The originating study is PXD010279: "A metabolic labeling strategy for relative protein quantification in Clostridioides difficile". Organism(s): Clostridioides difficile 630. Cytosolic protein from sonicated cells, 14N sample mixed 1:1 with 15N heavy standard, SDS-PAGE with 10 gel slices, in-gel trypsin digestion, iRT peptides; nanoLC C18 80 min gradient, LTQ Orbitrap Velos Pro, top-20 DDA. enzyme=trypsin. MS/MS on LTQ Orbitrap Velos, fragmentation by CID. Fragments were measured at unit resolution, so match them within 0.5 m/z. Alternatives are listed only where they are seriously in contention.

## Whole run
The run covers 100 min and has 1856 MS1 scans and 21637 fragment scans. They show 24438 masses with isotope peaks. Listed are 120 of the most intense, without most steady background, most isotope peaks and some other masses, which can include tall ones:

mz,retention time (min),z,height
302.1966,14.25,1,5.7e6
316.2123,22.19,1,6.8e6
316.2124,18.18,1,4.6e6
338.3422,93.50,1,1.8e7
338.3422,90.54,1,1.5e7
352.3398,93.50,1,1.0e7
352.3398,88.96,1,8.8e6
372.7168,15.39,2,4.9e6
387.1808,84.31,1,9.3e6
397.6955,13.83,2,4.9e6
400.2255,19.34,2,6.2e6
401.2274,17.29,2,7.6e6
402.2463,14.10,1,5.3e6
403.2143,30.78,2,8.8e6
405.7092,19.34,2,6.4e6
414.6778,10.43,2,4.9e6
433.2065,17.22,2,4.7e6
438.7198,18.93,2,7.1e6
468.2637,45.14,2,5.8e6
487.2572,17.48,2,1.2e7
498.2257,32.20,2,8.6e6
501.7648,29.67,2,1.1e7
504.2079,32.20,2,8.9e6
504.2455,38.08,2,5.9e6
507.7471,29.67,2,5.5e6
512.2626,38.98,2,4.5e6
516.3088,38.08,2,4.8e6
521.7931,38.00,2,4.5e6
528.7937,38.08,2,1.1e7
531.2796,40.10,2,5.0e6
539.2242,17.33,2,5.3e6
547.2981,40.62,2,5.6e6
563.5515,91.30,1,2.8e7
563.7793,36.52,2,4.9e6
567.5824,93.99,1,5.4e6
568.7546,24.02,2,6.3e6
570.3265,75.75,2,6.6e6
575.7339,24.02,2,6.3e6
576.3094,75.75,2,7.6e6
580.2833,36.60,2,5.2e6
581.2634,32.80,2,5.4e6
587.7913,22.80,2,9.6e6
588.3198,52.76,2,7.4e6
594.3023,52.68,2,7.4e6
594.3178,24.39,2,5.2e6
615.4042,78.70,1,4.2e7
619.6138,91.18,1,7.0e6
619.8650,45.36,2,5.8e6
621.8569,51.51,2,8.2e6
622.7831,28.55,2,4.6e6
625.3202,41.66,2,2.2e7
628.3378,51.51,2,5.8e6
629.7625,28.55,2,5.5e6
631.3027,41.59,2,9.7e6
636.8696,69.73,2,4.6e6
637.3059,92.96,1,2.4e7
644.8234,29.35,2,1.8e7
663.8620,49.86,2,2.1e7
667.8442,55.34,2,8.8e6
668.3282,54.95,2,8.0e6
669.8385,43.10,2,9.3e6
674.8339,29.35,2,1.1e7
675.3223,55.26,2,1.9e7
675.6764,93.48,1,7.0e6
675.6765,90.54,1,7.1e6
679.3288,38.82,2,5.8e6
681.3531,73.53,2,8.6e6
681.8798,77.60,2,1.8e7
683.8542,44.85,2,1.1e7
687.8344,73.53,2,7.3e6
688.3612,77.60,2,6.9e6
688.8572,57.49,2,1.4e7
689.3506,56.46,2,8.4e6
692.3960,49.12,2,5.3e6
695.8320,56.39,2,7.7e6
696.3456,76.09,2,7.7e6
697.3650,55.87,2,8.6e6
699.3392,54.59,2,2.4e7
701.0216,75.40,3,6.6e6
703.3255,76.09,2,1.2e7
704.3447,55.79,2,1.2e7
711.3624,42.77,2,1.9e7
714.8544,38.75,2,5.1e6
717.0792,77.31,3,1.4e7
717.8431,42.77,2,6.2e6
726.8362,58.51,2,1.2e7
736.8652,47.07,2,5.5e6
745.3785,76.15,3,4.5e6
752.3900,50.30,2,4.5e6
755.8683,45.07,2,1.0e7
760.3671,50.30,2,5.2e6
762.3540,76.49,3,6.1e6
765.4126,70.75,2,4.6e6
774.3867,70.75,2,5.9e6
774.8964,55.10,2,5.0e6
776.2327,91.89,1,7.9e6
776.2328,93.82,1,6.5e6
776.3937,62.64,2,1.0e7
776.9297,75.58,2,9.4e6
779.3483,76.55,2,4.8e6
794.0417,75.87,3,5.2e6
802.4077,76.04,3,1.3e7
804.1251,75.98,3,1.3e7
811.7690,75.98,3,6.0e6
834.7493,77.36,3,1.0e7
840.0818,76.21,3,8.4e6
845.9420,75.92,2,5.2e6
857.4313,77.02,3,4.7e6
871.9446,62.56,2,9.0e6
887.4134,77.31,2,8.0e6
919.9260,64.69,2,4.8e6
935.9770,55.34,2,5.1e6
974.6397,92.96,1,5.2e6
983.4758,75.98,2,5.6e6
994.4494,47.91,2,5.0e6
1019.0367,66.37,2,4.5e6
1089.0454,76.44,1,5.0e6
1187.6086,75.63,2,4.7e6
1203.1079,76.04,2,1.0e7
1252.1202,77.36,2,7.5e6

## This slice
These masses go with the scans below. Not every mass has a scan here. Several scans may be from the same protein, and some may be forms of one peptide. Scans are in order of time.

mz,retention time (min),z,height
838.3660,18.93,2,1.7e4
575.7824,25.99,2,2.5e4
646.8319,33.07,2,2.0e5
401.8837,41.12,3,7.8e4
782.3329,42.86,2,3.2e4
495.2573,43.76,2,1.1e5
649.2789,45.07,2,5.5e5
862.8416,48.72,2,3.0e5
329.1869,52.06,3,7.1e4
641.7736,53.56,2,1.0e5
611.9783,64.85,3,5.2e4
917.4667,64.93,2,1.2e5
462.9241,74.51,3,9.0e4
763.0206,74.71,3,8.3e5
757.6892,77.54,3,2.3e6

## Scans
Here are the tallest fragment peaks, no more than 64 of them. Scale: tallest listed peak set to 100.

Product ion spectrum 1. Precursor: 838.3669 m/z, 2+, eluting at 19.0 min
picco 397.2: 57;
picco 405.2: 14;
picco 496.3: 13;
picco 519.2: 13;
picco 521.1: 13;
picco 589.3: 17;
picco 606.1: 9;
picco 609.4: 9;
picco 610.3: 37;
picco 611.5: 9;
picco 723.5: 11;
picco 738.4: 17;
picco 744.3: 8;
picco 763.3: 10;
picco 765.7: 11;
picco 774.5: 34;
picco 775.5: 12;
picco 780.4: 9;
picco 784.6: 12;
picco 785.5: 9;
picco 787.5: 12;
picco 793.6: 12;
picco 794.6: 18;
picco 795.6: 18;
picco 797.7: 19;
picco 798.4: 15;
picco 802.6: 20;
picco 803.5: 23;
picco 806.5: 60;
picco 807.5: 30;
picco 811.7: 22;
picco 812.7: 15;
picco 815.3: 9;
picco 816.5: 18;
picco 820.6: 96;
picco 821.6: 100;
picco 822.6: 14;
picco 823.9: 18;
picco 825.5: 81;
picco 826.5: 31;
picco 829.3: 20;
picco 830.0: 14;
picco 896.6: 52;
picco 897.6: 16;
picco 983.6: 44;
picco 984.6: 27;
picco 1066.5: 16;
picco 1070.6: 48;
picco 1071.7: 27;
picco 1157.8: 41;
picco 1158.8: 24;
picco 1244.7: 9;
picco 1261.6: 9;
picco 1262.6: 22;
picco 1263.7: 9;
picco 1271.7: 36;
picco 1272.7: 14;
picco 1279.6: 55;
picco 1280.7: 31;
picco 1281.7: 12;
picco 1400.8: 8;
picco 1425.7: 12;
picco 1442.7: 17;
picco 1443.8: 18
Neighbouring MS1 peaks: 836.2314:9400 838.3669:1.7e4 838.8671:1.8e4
Rank 1: AGM[Oxidation]ENSSSASQNVYSK, probability 99%
Interpreted peaks: 397.2: y3 +YSK, 496.3: y4 +V, 610.3: y5 +N, 738.4: y6 +Q, 825.5: y7 +S, 896.6: y8 +A, 983.6: y9 +S, 1070.6: y10 +S, 1157.8: y11 +S, 1271.7: y12 +N, 1400.8: y13 +E, 774.5: y14++ +M[Oxidation], 405.2: b4, 519.2: b5 +N, 606.1: b6 +S, 780.4: b8 +SS, 1066.5: b11 +ASQ, 1279.6: b13 +NV, 1442.7: b14 +Y, 589.3: b6-NH3, 763.3: b8-NH3, 1261.6: b13-H2O, 1262.6: b13-NH3, 829.3: prec-H2O++, 611.5: y5 13C, 826.5: y7 13C, 897.6: y8 13C, 984.6: y9 13C, 1071.7: y10 13C, 1158.8: y11 13C, 1263.7: b13-NH3 13C, 1272.7: y12 13C, 1280.7: b13 13C, 1443.8: b14 13C

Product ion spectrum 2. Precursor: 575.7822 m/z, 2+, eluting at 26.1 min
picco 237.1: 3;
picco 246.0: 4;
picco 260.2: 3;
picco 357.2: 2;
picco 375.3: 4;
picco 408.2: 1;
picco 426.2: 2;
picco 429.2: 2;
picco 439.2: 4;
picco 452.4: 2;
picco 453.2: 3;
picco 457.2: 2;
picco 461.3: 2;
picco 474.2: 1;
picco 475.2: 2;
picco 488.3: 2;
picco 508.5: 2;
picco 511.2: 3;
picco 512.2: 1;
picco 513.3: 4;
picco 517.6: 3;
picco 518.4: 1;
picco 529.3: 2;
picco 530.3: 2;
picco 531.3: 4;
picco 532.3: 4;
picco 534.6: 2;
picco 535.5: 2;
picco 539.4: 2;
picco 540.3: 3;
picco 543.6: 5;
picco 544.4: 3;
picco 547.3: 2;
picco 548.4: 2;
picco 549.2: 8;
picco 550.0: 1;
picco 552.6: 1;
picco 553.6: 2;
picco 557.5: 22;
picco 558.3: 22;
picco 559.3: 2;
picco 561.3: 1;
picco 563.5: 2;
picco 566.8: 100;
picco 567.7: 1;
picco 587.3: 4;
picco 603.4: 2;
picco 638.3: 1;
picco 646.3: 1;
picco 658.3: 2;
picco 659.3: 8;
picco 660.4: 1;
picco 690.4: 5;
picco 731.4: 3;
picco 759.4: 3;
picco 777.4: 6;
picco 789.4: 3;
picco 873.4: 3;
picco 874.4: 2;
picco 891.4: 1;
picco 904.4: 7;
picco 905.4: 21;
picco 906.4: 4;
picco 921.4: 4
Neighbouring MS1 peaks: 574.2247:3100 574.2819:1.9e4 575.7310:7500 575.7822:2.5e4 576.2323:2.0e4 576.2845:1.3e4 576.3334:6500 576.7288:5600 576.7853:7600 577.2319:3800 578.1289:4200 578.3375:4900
Rank 1: QTGSSSDIDLK, probability 99%
Interpreted peaks: 260.2: y2 +LK, 375.3: y3 +D, 603.4: y5 +DI, 690.4: y6 +S, 777.4: y7 +S, 921.4: y9 +GS, 904.4: y9-NH3, 531.3: b6-NH3, 873.4: b9-H2O, 566.8: prec-H2O++

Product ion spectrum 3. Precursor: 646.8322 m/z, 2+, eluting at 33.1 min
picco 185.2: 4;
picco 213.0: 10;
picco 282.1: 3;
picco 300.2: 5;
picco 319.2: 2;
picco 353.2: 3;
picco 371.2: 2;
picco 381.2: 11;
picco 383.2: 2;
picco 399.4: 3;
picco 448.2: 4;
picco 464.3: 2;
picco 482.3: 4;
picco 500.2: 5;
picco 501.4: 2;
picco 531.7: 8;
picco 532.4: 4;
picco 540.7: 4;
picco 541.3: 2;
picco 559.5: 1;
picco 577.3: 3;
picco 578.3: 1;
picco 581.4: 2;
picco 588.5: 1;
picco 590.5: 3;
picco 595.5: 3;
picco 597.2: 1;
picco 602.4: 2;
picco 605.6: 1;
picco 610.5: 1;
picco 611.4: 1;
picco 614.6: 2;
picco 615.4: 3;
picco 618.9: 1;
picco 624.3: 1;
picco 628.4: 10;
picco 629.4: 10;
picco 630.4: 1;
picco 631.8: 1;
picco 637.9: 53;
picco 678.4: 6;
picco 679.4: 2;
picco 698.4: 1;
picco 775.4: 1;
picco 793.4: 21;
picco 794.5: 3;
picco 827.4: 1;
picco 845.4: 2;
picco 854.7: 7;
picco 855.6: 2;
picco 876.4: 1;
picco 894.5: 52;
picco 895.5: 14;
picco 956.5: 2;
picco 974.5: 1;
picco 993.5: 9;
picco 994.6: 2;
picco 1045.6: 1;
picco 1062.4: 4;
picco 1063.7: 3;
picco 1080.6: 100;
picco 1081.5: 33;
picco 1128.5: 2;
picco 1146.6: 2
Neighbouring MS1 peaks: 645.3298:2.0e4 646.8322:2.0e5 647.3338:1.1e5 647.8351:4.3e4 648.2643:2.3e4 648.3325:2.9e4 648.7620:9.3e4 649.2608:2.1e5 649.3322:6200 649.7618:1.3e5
Rank 1: LVSVTDTEEATK, probability 99%
Interpreted peaks: 319.2: y3 +ATK, 448.2: y4 +E, 577.3: y5 +E, 678.4: y6 +T, 793.4: y7 +D, 894.5: y8 +T, 993.5: y9 +V, 1080.6: y10 +S, 540.7: y10++, 590.5: y11++ +V, 213.0: b2 +LV, 300.2: b3 +S, 399.4: b4 +V, 500.2: b5 +T, 615.4: b6 +D, 1146.6: b11, 1062.4: y10-H2O, 531.7: y10-H2O++, 282.1: b3-H2O, 381.2: b4-H2O, 482.3: b5-H2O, 185.2: a2, 637.9: prec-H2O++, 501.4: b5 13C, 578.3: y5 13C, 679.4: y6 13C, 794.5: y7 13C, 895.5: y8 13C, 994.6: y9 13C, 1081.5: y10 13C

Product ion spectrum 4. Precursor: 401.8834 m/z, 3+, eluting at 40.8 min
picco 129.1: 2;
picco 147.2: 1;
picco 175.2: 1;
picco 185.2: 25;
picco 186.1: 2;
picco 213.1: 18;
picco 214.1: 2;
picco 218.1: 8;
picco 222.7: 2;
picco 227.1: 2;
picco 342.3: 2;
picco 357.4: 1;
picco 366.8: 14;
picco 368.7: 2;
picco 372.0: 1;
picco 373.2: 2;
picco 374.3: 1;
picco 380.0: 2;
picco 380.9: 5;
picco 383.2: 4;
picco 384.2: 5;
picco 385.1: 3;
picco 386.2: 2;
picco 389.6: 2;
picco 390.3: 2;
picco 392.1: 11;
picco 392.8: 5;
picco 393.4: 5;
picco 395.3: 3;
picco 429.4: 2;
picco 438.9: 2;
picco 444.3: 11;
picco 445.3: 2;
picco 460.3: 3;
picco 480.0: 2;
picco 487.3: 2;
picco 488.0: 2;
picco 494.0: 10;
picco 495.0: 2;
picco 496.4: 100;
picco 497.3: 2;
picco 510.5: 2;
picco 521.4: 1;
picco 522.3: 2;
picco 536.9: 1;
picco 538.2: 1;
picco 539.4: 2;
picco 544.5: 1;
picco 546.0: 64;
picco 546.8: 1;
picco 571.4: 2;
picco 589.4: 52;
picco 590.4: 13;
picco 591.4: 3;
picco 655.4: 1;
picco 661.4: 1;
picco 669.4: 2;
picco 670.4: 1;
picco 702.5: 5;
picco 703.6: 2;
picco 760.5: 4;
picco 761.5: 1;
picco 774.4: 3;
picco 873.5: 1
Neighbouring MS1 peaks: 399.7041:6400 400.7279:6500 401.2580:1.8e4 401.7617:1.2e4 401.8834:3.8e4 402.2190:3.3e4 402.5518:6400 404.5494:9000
Rank 1: IVDREFPEAK, probability 99%
Interpreted peaks: 218.1: y2 +AK, 444.3: y4 +PE, 222.7: y4++, 438.9: y7++ +REF, 496.4: y8++ +D, 546.0: y9++ +V, 213.1: b2 +IV, 760.5: b6, 380.9: b6++, 429.4: b7++ +P, 494.0: b8++ +E, 487.3: y8-H2O++, 185.2: a2, 445.3: y4 13C, 761.5: b6 13C

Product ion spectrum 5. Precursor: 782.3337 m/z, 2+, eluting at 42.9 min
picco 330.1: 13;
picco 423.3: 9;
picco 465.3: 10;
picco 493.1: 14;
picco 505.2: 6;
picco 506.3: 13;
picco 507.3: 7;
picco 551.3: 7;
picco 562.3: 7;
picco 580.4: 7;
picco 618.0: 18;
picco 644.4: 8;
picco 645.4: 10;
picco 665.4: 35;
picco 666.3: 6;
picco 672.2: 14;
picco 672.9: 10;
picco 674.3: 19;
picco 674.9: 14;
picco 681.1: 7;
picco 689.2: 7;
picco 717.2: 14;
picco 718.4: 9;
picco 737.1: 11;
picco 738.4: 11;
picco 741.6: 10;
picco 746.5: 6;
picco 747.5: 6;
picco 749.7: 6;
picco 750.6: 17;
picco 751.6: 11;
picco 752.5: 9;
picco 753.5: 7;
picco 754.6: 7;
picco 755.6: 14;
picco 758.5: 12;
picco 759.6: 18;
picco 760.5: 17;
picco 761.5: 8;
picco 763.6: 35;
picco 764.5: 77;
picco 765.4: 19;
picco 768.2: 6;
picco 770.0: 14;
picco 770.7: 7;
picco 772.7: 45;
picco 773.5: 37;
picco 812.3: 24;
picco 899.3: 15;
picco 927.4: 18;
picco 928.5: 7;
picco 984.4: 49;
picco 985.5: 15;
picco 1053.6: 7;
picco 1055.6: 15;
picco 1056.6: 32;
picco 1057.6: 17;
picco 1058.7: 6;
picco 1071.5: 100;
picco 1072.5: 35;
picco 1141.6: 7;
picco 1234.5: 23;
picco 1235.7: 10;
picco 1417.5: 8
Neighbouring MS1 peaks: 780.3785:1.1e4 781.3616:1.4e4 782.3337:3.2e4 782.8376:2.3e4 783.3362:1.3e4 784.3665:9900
Rank 1: TDLYSGDFNQM[Oxidation]EK, probability 99%
Interpreted peaks: 423.3: y3 +M[Oxidation]EK, 551.3: y4 +Q, 665.4: y5 +N, 812.3: y6 +F, 927.4: y7 +D, 984.4: y8 +G, 1071.5: y9 +S, 1234.5: y10 +Y, 618.0: y10++, 674.3: y11++ +L, 330.1: b3 +TDL, 580.4: b5 +YS, 899.3: b8 +GDF, 1141.6: b10 +NQ, 1417.5: b12 +M[Oxidation]E, 562.3: b5-H2O, 465.3: a4, 666.3: y5 13C, 928.5: y7 13C, 985.5: y8 13C, 1072.5: y9 13C, 1235.7: y10 13C

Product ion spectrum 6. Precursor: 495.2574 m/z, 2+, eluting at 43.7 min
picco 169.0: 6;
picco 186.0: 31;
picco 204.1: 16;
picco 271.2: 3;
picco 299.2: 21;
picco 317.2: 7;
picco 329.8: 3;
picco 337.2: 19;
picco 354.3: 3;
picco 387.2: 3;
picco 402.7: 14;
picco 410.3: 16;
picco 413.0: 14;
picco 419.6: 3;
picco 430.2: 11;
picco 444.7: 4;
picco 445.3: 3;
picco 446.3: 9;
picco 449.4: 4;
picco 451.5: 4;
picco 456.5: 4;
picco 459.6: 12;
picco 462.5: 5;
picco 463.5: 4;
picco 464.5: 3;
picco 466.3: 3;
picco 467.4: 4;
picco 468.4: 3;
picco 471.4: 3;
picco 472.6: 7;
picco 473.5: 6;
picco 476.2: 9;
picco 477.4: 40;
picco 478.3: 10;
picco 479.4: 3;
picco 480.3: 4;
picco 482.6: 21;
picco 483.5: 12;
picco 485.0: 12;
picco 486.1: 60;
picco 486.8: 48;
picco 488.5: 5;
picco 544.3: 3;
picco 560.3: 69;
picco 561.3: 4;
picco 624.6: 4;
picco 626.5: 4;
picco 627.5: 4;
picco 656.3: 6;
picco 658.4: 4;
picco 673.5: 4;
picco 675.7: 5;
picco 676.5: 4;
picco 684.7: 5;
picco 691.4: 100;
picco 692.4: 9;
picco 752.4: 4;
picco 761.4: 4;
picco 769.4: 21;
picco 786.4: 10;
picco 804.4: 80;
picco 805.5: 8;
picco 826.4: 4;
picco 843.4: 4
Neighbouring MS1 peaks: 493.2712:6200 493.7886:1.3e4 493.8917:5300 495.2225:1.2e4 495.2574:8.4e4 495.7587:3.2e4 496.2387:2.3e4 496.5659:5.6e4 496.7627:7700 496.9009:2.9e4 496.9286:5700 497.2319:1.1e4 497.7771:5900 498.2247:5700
Rank 1: ANLMNELGK, probability 99%
Interpreted peaks: 204.1: y2 +GK, 317.2: y3 +L, 446.3: y4 +E, 560.3: y5 +N, 691.4: y6 +M, 804.4: y7 +L, 402.7: y7++, 186.0: b2 +AN, 299.2: b3 +L, 430.2: b4 +M, 544.3: b5 +N, 786.4: b7 +EL, 843.4: b8 +G, 337.2: y6-H2O++, 169.0: b2-NH3, 656.3: b6-NH3, 769.4: b7-NH3, 826.4: b8-NH3, 271.2: a3, 486.1: prec-H2O++, 561.3: y5 13C, 692.4: y6 13C, 805.5: y7 13C

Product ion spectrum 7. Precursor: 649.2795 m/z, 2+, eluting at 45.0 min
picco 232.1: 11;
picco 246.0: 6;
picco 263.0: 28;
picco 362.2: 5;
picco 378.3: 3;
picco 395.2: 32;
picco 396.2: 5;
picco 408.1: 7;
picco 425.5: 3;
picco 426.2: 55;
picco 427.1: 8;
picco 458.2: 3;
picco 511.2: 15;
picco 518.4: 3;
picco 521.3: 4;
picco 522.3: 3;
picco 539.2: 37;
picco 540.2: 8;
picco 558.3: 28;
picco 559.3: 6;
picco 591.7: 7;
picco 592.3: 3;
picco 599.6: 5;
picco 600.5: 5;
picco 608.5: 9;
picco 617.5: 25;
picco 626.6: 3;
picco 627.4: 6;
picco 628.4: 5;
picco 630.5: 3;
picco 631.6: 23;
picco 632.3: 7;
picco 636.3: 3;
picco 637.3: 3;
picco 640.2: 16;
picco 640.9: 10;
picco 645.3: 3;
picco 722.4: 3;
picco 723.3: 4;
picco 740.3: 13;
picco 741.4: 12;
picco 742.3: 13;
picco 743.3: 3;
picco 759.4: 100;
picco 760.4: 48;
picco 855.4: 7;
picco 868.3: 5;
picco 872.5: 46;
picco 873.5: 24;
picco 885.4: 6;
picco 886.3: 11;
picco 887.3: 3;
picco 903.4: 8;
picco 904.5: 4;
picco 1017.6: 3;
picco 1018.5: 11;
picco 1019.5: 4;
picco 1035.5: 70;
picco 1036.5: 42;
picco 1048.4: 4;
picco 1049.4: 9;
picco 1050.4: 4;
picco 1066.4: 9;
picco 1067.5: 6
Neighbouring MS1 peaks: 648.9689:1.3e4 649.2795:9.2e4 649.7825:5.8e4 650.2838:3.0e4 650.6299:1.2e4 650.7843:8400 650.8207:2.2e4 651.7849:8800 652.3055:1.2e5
Rank 1: DM[Oxidation]YLNSYYGR, probability 99%
Interpreted peaks: 232.1: y2 +GR, 395.2: y3 +Y, 558.3: y4 +Y, 645.3: y5 +S, 759.4: y6 +N, 872.5: y7 +L, 1035.5: y8 +Y, 518.4: y8++, 263.0: b2 +DM[Oxidation], 426.2: b3 +Y, 539.2: b4 +L, 740.3: b6 +NS, 903.4: b7 +Y, 1066.4: b8 +Y, 378.3: y3-NH3, 627.4: y5-H2O, 742.3: y6-NH3, 855.4: y7-NH3, 1017.6: y8-H2O, 1018.5: y8-NH3, 408.1: b3-H2O, 521.3: b4-H2O, 636.3: b5-NH3, 722.4: b6-H2O, 723.3: b6-NH3, 885.4: b7-H2O, 886.3: b7-NH3, 1048.4: b8-H2O, 1049.4: b8-NH3, 511.2: a4, 640.2: prec-H2O++, 396.2: y3 13C, 427.1: b3 13C, 559.3: y4 13C, 743.3: y6-NH3 13C, 760.4: y6 13C, 873.5: y7 13C, 887.3: b7-NH3 13C, 904.5: b7 13C, 1019.5: y8-NH3 13C, 1036.5: y8 13C, 1050.4: b8-NH3 13C, 1067.5: b8 13C

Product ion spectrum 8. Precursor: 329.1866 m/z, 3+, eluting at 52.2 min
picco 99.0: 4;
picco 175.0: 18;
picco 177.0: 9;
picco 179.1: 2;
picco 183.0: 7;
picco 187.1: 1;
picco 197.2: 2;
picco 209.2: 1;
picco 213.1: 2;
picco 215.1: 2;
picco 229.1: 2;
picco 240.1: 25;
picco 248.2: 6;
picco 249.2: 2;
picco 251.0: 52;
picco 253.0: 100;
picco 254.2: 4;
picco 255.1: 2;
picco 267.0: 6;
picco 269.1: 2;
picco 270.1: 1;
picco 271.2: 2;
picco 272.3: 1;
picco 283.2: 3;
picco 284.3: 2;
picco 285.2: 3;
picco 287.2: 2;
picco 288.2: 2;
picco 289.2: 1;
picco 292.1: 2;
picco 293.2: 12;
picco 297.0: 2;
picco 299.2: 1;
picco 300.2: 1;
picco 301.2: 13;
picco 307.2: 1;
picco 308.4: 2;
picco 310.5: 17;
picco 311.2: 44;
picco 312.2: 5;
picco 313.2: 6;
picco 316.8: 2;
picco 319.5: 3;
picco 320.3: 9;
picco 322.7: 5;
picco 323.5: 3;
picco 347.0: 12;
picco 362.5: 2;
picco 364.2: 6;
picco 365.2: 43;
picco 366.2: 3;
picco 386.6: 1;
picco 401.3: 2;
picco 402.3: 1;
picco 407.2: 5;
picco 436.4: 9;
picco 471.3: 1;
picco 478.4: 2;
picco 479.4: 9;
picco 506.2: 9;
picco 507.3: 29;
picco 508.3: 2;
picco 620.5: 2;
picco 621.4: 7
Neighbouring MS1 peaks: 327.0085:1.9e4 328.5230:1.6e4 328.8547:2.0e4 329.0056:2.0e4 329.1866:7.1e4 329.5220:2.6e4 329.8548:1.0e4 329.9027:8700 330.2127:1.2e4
Rank 1: none found

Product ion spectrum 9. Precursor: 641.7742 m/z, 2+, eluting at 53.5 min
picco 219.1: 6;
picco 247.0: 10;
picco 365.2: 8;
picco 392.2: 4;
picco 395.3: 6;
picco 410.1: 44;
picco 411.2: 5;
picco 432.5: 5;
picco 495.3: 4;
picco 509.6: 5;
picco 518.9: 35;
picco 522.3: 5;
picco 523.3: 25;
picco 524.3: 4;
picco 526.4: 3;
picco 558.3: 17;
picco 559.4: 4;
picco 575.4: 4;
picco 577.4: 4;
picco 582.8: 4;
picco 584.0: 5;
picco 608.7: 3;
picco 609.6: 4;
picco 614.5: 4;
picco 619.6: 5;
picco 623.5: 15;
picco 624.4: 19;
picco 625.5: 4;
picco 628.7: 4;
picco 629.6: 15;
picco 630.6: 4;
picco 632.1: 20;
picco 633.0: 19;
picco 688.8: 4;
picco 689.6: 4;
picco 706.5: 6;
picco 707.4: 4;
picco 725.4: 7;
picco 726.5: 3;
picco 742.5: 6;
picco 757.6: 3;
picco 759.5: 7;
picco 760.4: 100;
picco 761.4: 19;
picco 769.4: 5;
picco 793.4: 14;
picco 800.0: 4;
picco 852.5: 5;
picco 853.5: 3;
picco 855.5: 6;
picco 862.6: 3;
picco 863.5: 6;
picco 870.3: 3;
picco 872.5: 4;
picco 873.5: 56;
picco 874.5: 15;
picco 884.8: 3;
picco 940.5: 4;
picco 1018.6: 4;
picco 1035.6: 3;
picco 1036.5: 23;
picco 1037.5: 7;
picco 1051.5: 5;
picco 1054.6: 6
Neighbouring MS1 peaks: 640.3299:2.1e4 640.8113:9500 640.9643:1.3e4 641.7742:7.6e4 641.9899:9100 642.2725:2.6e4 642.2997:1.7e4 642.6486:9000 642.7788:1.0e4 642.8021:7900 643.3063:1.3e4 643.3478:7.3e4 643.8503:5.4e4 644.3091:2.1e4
Compared with scan 7, the neutral mass is about 15.01 Da lighter. Recurring here: that scan's y3, y4 and y8++. Shifted by that mass: scan 7's b6 to 725.4, b8 to 1051.5.
Rank 1: DMYLN[Deamidated]SYYGR, probability 95%
Interpreted peaks: 395.3: y3 +YGR, 558.3: y4 +Y, 760.4: y6 +N[Deamidated]S, 873.5: y7 +L, 1036.5: y8 +Y, 518.9: y8++, 247.0: b2 +DM, 410.1: b3 +Y, 523.3: b4 +L, 725.4: b6 +N[Deamidated]S, 1051.5: b8 +YY, 855.5: y7-H2O, 1018.6: y8-H2O, 392.2: b3-H2O, 870.3: b7-H2O, 219.1: a2, 495.3: a4, 411.2: b3 13C, 524.3: b4 13C, 559.4: y4 13C, 726.5: b6 13C, 761.4: y6 13C, 874.5: y7 13C, 1037.5: y8 13C

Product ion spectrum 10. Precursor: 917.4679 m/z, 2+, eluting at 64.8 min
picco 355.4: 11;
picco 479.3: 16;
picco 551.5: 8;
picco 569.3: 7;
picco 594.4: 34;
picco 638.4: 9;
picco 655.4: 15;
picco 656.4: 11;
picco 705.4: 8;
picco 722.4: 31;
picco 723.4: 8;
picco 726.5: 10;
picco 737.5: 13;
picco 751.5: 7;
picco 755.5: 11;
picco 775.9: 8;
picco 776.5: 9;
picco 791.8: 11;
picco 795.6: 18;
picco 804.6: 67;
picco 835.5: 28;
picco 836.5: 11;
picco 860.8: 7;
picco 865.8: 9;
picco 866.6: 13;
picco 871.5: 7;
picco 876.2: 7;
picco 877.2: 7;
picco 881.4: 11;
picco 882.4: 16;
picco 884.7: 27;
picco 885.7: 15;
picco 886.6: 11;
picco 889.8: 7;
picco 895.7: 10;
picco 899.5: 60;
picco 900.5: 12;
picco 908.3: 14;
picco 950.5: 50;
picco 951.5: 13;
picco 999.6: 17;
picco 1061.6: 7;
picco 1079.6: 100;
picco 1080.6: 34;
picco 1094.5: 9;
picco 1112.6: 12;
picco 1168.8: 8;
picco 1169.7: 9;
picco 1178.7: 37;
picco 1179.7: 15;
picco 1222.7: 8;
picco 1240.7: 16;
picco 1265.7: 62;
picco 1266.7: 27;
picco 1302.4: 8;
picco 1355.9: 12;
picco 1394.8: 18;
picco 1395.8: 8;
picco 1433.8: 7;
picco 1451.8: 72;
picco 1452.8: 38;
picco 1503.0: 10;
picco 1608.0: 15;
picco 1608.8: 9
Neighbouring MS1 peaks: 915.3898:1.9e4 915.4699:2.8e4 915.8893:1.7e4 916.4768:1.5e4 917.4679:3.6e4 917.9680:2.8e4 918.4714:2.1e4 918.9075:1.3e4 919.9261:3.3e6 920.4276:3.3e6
Rank 1: LIGVGESVEDLQDFNAK, probability 99%
Interpreted peaks: 479.3: y4, 594.4: y5 +D, 722.4: y6 +Q, 835.5: y7 +L, 950.5: y8 +D, 1079.6: y9 +E, 1178.7: y10 +V, 1265.7: y11 +S, 1394.8: y12 +E, 1451.8: y13 +G, 726.5: y13++, 775.9: y14++ +V, 1608.0: y15 +G, 804.6: y15++, 569.3: b6, 755.5: b8 +SV, 999.6: b10 +ED, 1112.6: b11 +L, 1240.7: b12 +Q, 1355.9: b13 +D, 1503.0: b14 +F, 705.4: y6-NH3, 1061.6: y9-H2O, 1433.8: y13-H2O, 795.6: y15-H2O++, 551.5: b6-H2O, 638.4: b7-H2O, 737.5: b8-H2O, 866.6: b9-H2O, 1222.7: b12-H2O, 355.4: a4, 723.4: y6 13C, 836.5: y7 13C, 951.5: y8 13C, 1080.6: y9 13C, 1179.7: y10 13C, 1266.7: y11 13C, 1395.8: y12 13C, 1452.8: y13 13C, 1608.8: y15 13C

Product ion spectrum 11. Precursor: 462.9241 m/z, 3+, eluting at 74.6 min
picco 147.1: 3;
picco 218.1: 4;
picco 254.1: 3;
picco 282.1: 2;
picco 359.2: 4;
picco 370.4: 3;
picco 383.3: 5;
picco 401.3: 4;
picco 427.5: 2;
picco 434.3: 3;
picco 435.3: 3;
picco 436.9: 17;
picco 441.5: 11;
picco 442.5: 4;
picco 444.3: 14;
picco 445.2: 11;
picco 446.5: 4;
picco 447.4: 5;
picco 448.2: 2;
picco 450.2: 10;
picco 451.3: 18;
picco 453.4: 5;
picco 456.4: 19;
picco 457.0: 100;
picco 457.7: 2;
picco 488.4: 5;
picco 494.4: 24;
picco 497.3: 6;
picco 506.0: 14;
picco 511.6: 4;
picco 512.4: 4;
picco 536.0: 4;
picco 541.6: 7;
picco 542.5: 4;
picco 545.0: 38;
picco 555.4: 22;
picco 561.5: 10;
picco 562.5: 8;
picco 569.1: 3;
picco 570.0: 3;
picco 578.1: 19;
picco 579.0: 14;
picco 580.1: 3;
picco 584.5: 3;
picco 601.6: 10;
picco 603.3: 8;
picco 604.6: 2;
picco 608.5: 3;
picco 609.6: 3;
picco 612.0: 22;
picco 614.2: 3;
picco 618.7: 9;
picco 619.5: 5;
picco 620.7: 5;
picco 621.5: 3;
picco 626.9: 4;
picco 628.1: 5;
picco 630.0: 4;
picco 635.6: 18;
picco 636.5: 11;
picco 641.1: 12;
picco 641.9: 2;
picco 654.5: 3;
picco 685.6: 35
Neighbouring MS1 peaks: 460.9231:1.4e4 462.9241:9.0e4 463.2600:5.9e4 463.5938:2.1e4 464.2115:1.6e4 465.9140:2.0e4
Rank 1: QGITDRIDEVLK, probability 99%
Interpreted peaks: 147.1: y1 +K, 488.4: y4 +EVL, 603.3: y5 +D, 436.9: y7++ +RI, 494.4: y8++ +D, 545.0: y9++ +T, 601.6: y10++ +I, 450.2: b8++, 441.5: b8-H2O++, 506.0: b9-H2O++, 555.4: b10-H2O++, 612.0: b11-H2O++, 457.0: prec-H2O+++

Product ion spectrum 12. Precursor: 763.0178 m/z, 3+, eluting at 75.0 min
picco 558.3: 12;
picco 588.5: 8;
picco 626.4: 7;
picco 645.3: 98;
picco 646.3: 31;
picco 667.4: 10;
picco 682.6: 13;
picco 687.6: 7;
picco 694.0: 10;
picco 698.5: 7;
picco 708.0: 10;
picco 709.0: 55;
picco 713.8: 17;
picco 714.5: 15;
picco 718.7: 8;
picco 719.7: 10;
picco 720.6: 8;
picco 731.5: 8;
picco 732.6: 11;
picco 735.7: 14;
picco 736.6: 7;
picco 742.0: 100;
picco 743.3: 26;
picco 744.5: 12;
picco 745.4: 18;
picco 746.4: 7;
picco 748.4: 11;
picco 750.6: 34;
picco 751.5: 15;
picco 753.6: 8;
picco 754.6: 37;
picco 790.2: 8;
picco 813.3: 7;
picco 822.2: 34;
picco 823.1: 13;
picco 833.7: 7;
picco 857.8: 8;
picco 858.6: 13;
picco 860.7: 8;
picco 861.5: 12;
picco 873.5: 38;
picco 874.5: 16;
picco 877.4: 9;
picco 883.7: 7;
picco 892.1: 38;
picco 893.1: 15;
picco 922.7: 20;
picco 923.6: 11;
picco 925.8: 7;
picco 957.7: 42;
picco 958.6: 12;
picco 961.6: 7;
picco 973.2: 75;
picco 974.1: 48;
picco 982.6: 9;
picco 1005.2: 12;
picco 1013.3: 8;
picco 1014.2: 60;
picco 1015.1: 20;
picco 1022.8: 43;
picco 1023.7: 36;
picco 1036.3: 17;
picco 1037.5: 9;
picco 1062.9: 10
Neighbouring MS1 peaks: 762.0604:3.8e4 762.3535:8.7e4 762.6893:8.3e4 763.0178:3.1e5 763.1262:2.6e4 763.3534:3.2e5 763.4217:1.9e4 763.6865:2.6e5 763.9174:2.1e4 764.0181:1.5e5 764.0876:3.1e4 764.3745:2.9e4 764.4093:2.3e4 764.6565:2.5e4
Relative to scan 9, this peptide measures about 1004.50 Da heavier. The peaks in common include scan 9's y4, y7 and y8.
Rank 1: YPLMNEIKDM[Oxidation]YLN[Deamidated]SYYGR, probability 95%
Interpreted peaks: 558.3: y4, 645.3: y5 +S, 873.5: y7 +LN[Deamidated], 1036.3: y8 +Y, 713.8: y11++ +KDM[Oxidation], 892.1: y14++ +NEI, 957.7: y15++ +M, 1014.2: y16++ +L, 1062.9: y17++ +P, 709.0: y17+++, 748.4: b6, 861.5: b7 +I, 626.4: b10++ +KDM[Oxidation], 708.0: b11++ +Y, 822.2: b13++ +LN[Deamidated], 646.3: y5 13C, 874.5: y7 13C, 1037.5: y8 13C

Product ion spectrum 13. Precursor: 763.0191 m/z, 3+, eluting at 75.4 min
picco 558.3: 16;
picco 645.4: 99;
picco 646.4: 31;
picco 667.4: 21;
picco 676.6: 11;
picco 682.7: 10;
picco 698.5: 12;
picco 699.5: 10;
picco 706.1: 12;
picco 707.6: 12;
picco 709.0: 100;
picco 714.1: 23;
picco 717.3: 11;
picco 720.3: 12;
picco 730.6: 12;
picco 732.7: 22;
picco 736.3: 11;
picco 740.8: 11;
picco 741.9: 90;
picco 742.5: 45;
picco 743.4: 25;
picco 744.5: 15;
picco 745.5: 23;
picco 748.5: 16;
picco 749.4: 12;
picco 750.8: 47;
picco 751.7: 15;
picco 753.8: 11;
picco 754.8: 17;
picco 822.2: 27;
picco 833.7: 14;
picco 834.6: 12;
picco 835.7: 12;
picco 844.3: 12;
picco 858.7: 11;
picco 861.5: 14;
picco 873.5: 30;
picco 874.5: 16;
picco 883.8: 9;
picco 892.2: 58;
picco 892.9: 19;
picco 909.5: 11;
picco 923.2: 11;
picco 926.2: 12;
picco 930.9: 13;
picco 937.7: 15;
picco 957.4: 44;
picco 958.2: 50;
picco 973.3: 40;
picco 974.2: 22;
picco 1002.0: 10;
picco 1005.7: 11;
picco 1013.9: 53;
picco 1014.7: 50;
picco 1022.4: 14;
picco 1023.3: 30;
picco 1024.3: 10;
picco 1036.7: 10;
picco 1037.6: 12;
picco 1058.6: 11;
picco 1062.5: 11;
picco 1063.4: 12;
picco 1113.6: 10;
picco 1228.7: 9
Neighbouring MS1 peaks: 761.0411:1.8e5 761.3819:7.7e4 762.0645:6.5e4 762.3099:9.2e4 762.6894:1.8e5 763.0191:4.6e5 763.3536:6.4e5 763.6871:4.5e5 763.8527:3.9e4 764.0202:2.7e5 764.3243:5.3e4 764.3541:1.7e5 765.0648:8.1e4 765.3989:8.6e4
Same precursor as scan 12 and at about the same time. Recurring here: scan 12's y7, y8, y11++, y14++, y15++, y16++, y17++ and y17+++.
Rank 1: YPLMNEIKDM[Oxidation]YLN[Deamidated]SYYGR, probability 98%
Interpreted peaks: 558.3: y4, 645.4: y5 +S, 873.5: y7 +LN[Deamidated], 1036.7: y8 +Y, 714.1: y11++ +KDM[Oxidation], 892.2: y14++ +NEI, 957.4: y15++ +M, 1013.9: y16++ +L, 1062.5: y17++ +P, 709.0: y17+++, 748.5: b6, 861.5: b7 +I, 822.2: b13++, 646.4: y5 13C, 874.5: y7 13C

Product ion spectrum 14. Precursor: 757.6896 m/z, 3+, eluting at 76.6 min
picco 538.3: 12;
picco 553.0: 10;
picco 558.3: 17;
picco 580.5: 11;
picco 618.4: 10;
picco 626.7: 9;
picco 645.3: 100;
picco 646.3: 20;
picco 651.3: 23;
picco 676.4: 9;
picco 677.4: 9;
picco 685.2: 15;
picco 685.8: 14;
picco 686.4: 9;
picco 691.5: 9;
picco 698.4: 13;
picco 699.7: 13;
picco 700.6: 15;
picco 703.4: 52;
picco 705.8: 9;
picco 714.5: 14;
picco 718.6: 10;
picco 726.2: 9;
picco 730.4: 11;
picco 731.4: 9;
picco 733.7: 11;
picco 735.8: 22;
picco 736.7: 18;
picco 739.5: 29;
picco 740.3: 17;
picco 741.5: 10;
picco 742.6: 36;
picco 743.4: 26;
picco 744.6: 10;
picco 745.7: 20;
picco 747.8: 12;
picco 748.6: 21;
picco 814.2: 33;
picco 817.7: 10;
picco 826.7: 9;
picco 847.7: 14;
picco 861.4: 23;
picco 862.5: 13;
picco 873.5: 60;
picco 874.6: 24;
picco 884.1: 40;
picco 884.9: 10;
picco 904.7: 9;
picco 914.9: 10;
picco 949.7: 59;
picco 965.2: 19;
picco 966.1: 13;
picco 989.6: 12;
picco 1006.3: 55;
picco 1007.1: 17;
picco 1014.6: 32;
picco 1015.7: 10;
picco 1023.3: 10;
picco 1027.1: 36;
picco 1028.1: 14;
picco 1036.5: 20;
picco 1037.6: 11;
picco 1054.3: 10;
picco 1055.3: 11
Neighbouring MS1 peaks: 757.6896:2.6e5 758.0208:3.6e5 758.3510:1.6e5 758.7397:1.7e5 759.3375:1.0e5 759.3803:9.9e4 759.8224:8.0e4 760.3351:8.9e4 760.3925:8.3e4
Against scan 12, the neutral mass is about 15.98 Da lighter. Shared peaks include that scan's b7, y4, y5, y7 and y8. Shifted by that mass, divided by the ion's charge: scan 12's b10++ to 618.4, b13++ to 814.2, y14++ to 884.1, y15++ to 949.7, y16++ to 1006.3.
Rank 1: YPLMNEIKDMYLN[Deamidated]SYYGR, probability 95%
Interpreted peaks: 558.3: y4, 645.3: y5 +S, 873.5: y7 +LN[Deamidated], 1036.5: y8 +Y, 884.1: y14++, 949.7: y15++ +M, 1006.3: y16++ +L, 703.4: y17+++ +P, 861.4: b7, 989.6: b8 +K, 553.0: b9++ +D, 618.4: b10++ +M, 814.2: b13++ +YLN[Deamidated], 730.4: b6-H2O, 646.3: y5 13C, 862.5: b7 13C, 874.6: y7 13C, 1037.6: y8 13C

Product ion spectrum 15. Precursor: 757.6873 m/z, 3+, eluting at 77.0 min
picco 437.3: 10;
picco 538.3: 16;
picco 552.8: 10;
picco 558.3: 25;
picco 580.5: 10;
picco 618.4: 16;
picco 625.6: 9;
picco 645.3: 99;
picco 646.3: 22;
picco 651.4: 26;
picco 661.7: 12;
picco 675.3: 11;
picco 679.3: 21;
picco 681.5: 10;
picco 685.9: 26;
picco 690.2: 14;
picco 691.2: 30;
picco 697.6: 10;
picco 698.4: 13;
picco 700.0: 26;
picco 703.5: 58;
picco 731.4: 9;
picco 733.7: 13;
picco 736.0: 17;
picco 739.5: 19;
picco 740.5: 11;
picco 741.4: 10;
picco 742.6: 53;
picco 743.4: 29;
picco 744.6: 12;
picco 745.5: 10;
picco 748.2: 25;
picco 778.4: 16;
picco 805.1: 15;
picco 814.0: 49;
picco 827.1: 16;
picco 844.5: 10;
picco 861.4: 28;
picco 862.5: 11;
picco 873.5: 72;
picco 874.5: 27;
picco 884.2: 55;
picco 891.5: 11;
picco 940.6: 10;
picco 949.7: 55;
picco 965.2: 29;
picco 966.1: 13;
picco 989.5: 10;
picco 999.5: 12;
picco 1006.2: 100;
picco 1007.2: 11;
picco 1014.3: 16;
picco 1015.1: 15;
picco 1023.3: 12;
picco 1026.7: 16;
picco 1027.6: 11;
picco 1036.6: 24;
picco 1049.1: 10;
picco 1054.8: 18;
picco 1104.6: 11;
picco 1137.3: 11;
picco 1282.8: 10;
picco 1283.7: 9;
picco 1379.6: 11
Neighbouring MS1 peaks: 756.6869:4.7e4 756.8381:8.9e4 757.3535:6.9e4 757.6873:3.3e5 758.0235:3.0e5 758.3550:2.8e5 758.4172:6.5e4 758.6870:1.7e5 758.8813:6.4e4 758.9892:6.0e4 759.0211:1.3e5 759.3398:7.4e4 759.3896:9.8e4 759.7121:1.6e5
The same precursor as scan 14 and at about the same time. Shared peaks include that scan's y4, y5, y7, y8, y14++, y15++, y16++ and y17+++.
Rank 1: YPLMNEIKDMYLN[Deamidated]SYYGR, probability 95%
Interpreted peaks: 558.3: y4, 645.3: y5 +S, 873.5: y7 +LN[Deamidated], 437.3: y7++, 1036.6: y8 +Y, 827.1: y13++, 884.2: y14++ +N, 949.7: y15++ +M, 1006.2: y16++ +L, 1054.8: y17++ +P, 703.5: y17+++, 861.4: b7, 989.5: b8 +K, 1104.6: b9 +D, 552.8: b9++, 618.4: b10++ +M, 700.0: b11++ +Y, 814.0: b13++ +LN[Deamidated], 1049.1: b17++, 731.4: b6-NH3, 646.3: y5 13C, 862.5: b7 13C, 874.5: y7 13C

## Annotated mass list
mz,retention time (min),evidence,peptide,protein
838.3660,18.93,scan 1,AGM[Oxidation]ENSSSASQNVYSK,fliD
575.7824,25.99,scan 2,QTGSSSDIDLK,fliD
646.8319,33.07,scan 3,LVSVTDTEEATK,fliD
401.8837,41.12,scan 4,IVDREFPEAK,ftsY
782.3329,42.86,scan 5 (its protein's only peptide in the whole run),TDLYSGDFNQM[Oxidation]EK,Hydrolase beta-lactamase-like (Q183H6) (rests on one peptide)
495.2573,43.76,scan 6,ANLMNELGK,ftsY
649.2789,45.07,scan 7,DM[Oxidation]YLNSYYGR,Aldehyde-alcohol dehydrogenase (A0AB74Q8D4)
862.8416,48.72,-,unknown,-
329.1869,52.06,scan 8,unknown,-
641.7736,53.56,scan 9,DMYLN[Deamidated]SYYGR,Aldehyde-alcohol dehydrogenase (A0AB74Q8D4)
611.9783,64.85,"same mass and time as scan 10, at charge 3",LIGVGESVEDLQDFNAK,ftsY
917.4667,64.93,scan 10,LIGVGESVEDLQDFNAK,ftsY
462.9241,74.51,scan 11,QGITDRIDEVLK,ftsY
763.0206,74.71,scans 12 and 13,YPLMNEIKDM[Oxidation]YLN[Deamidated]SYYGR,Aldehyde-alcohol dehydrogenase (A0AB74Q8D4)
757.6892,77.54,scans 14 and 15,YPLMNEIKDMYLN[Deamidated]SYYGR,Aldehyde-alcohol dehydrogenase (A0AB74Q8D4)

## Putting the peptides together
- Scans 1, 2 and 3: 3 peptides of Flagellar hook-associated protein 2 (fliD, Q18CX9). These scans cover residues 190-200, 274-285 and 442-457 of its 507 residues.
- Scans 4, 6, 10 and 11: 4 peptides of Signal recognition particle receptor FtsY (ftsY, Q18BB1). These scans cover residues 139-150, 322-330, 334-343 and 401-417 of its 426 residues.
- Scans 7, 9, 12, 13, 14 and 15: 2 peptides of Aldehyde-alcohol dehydrogenase (adhE_1, A0AB74Q8D4). These scans cover residues 867-884 of its 884 residues.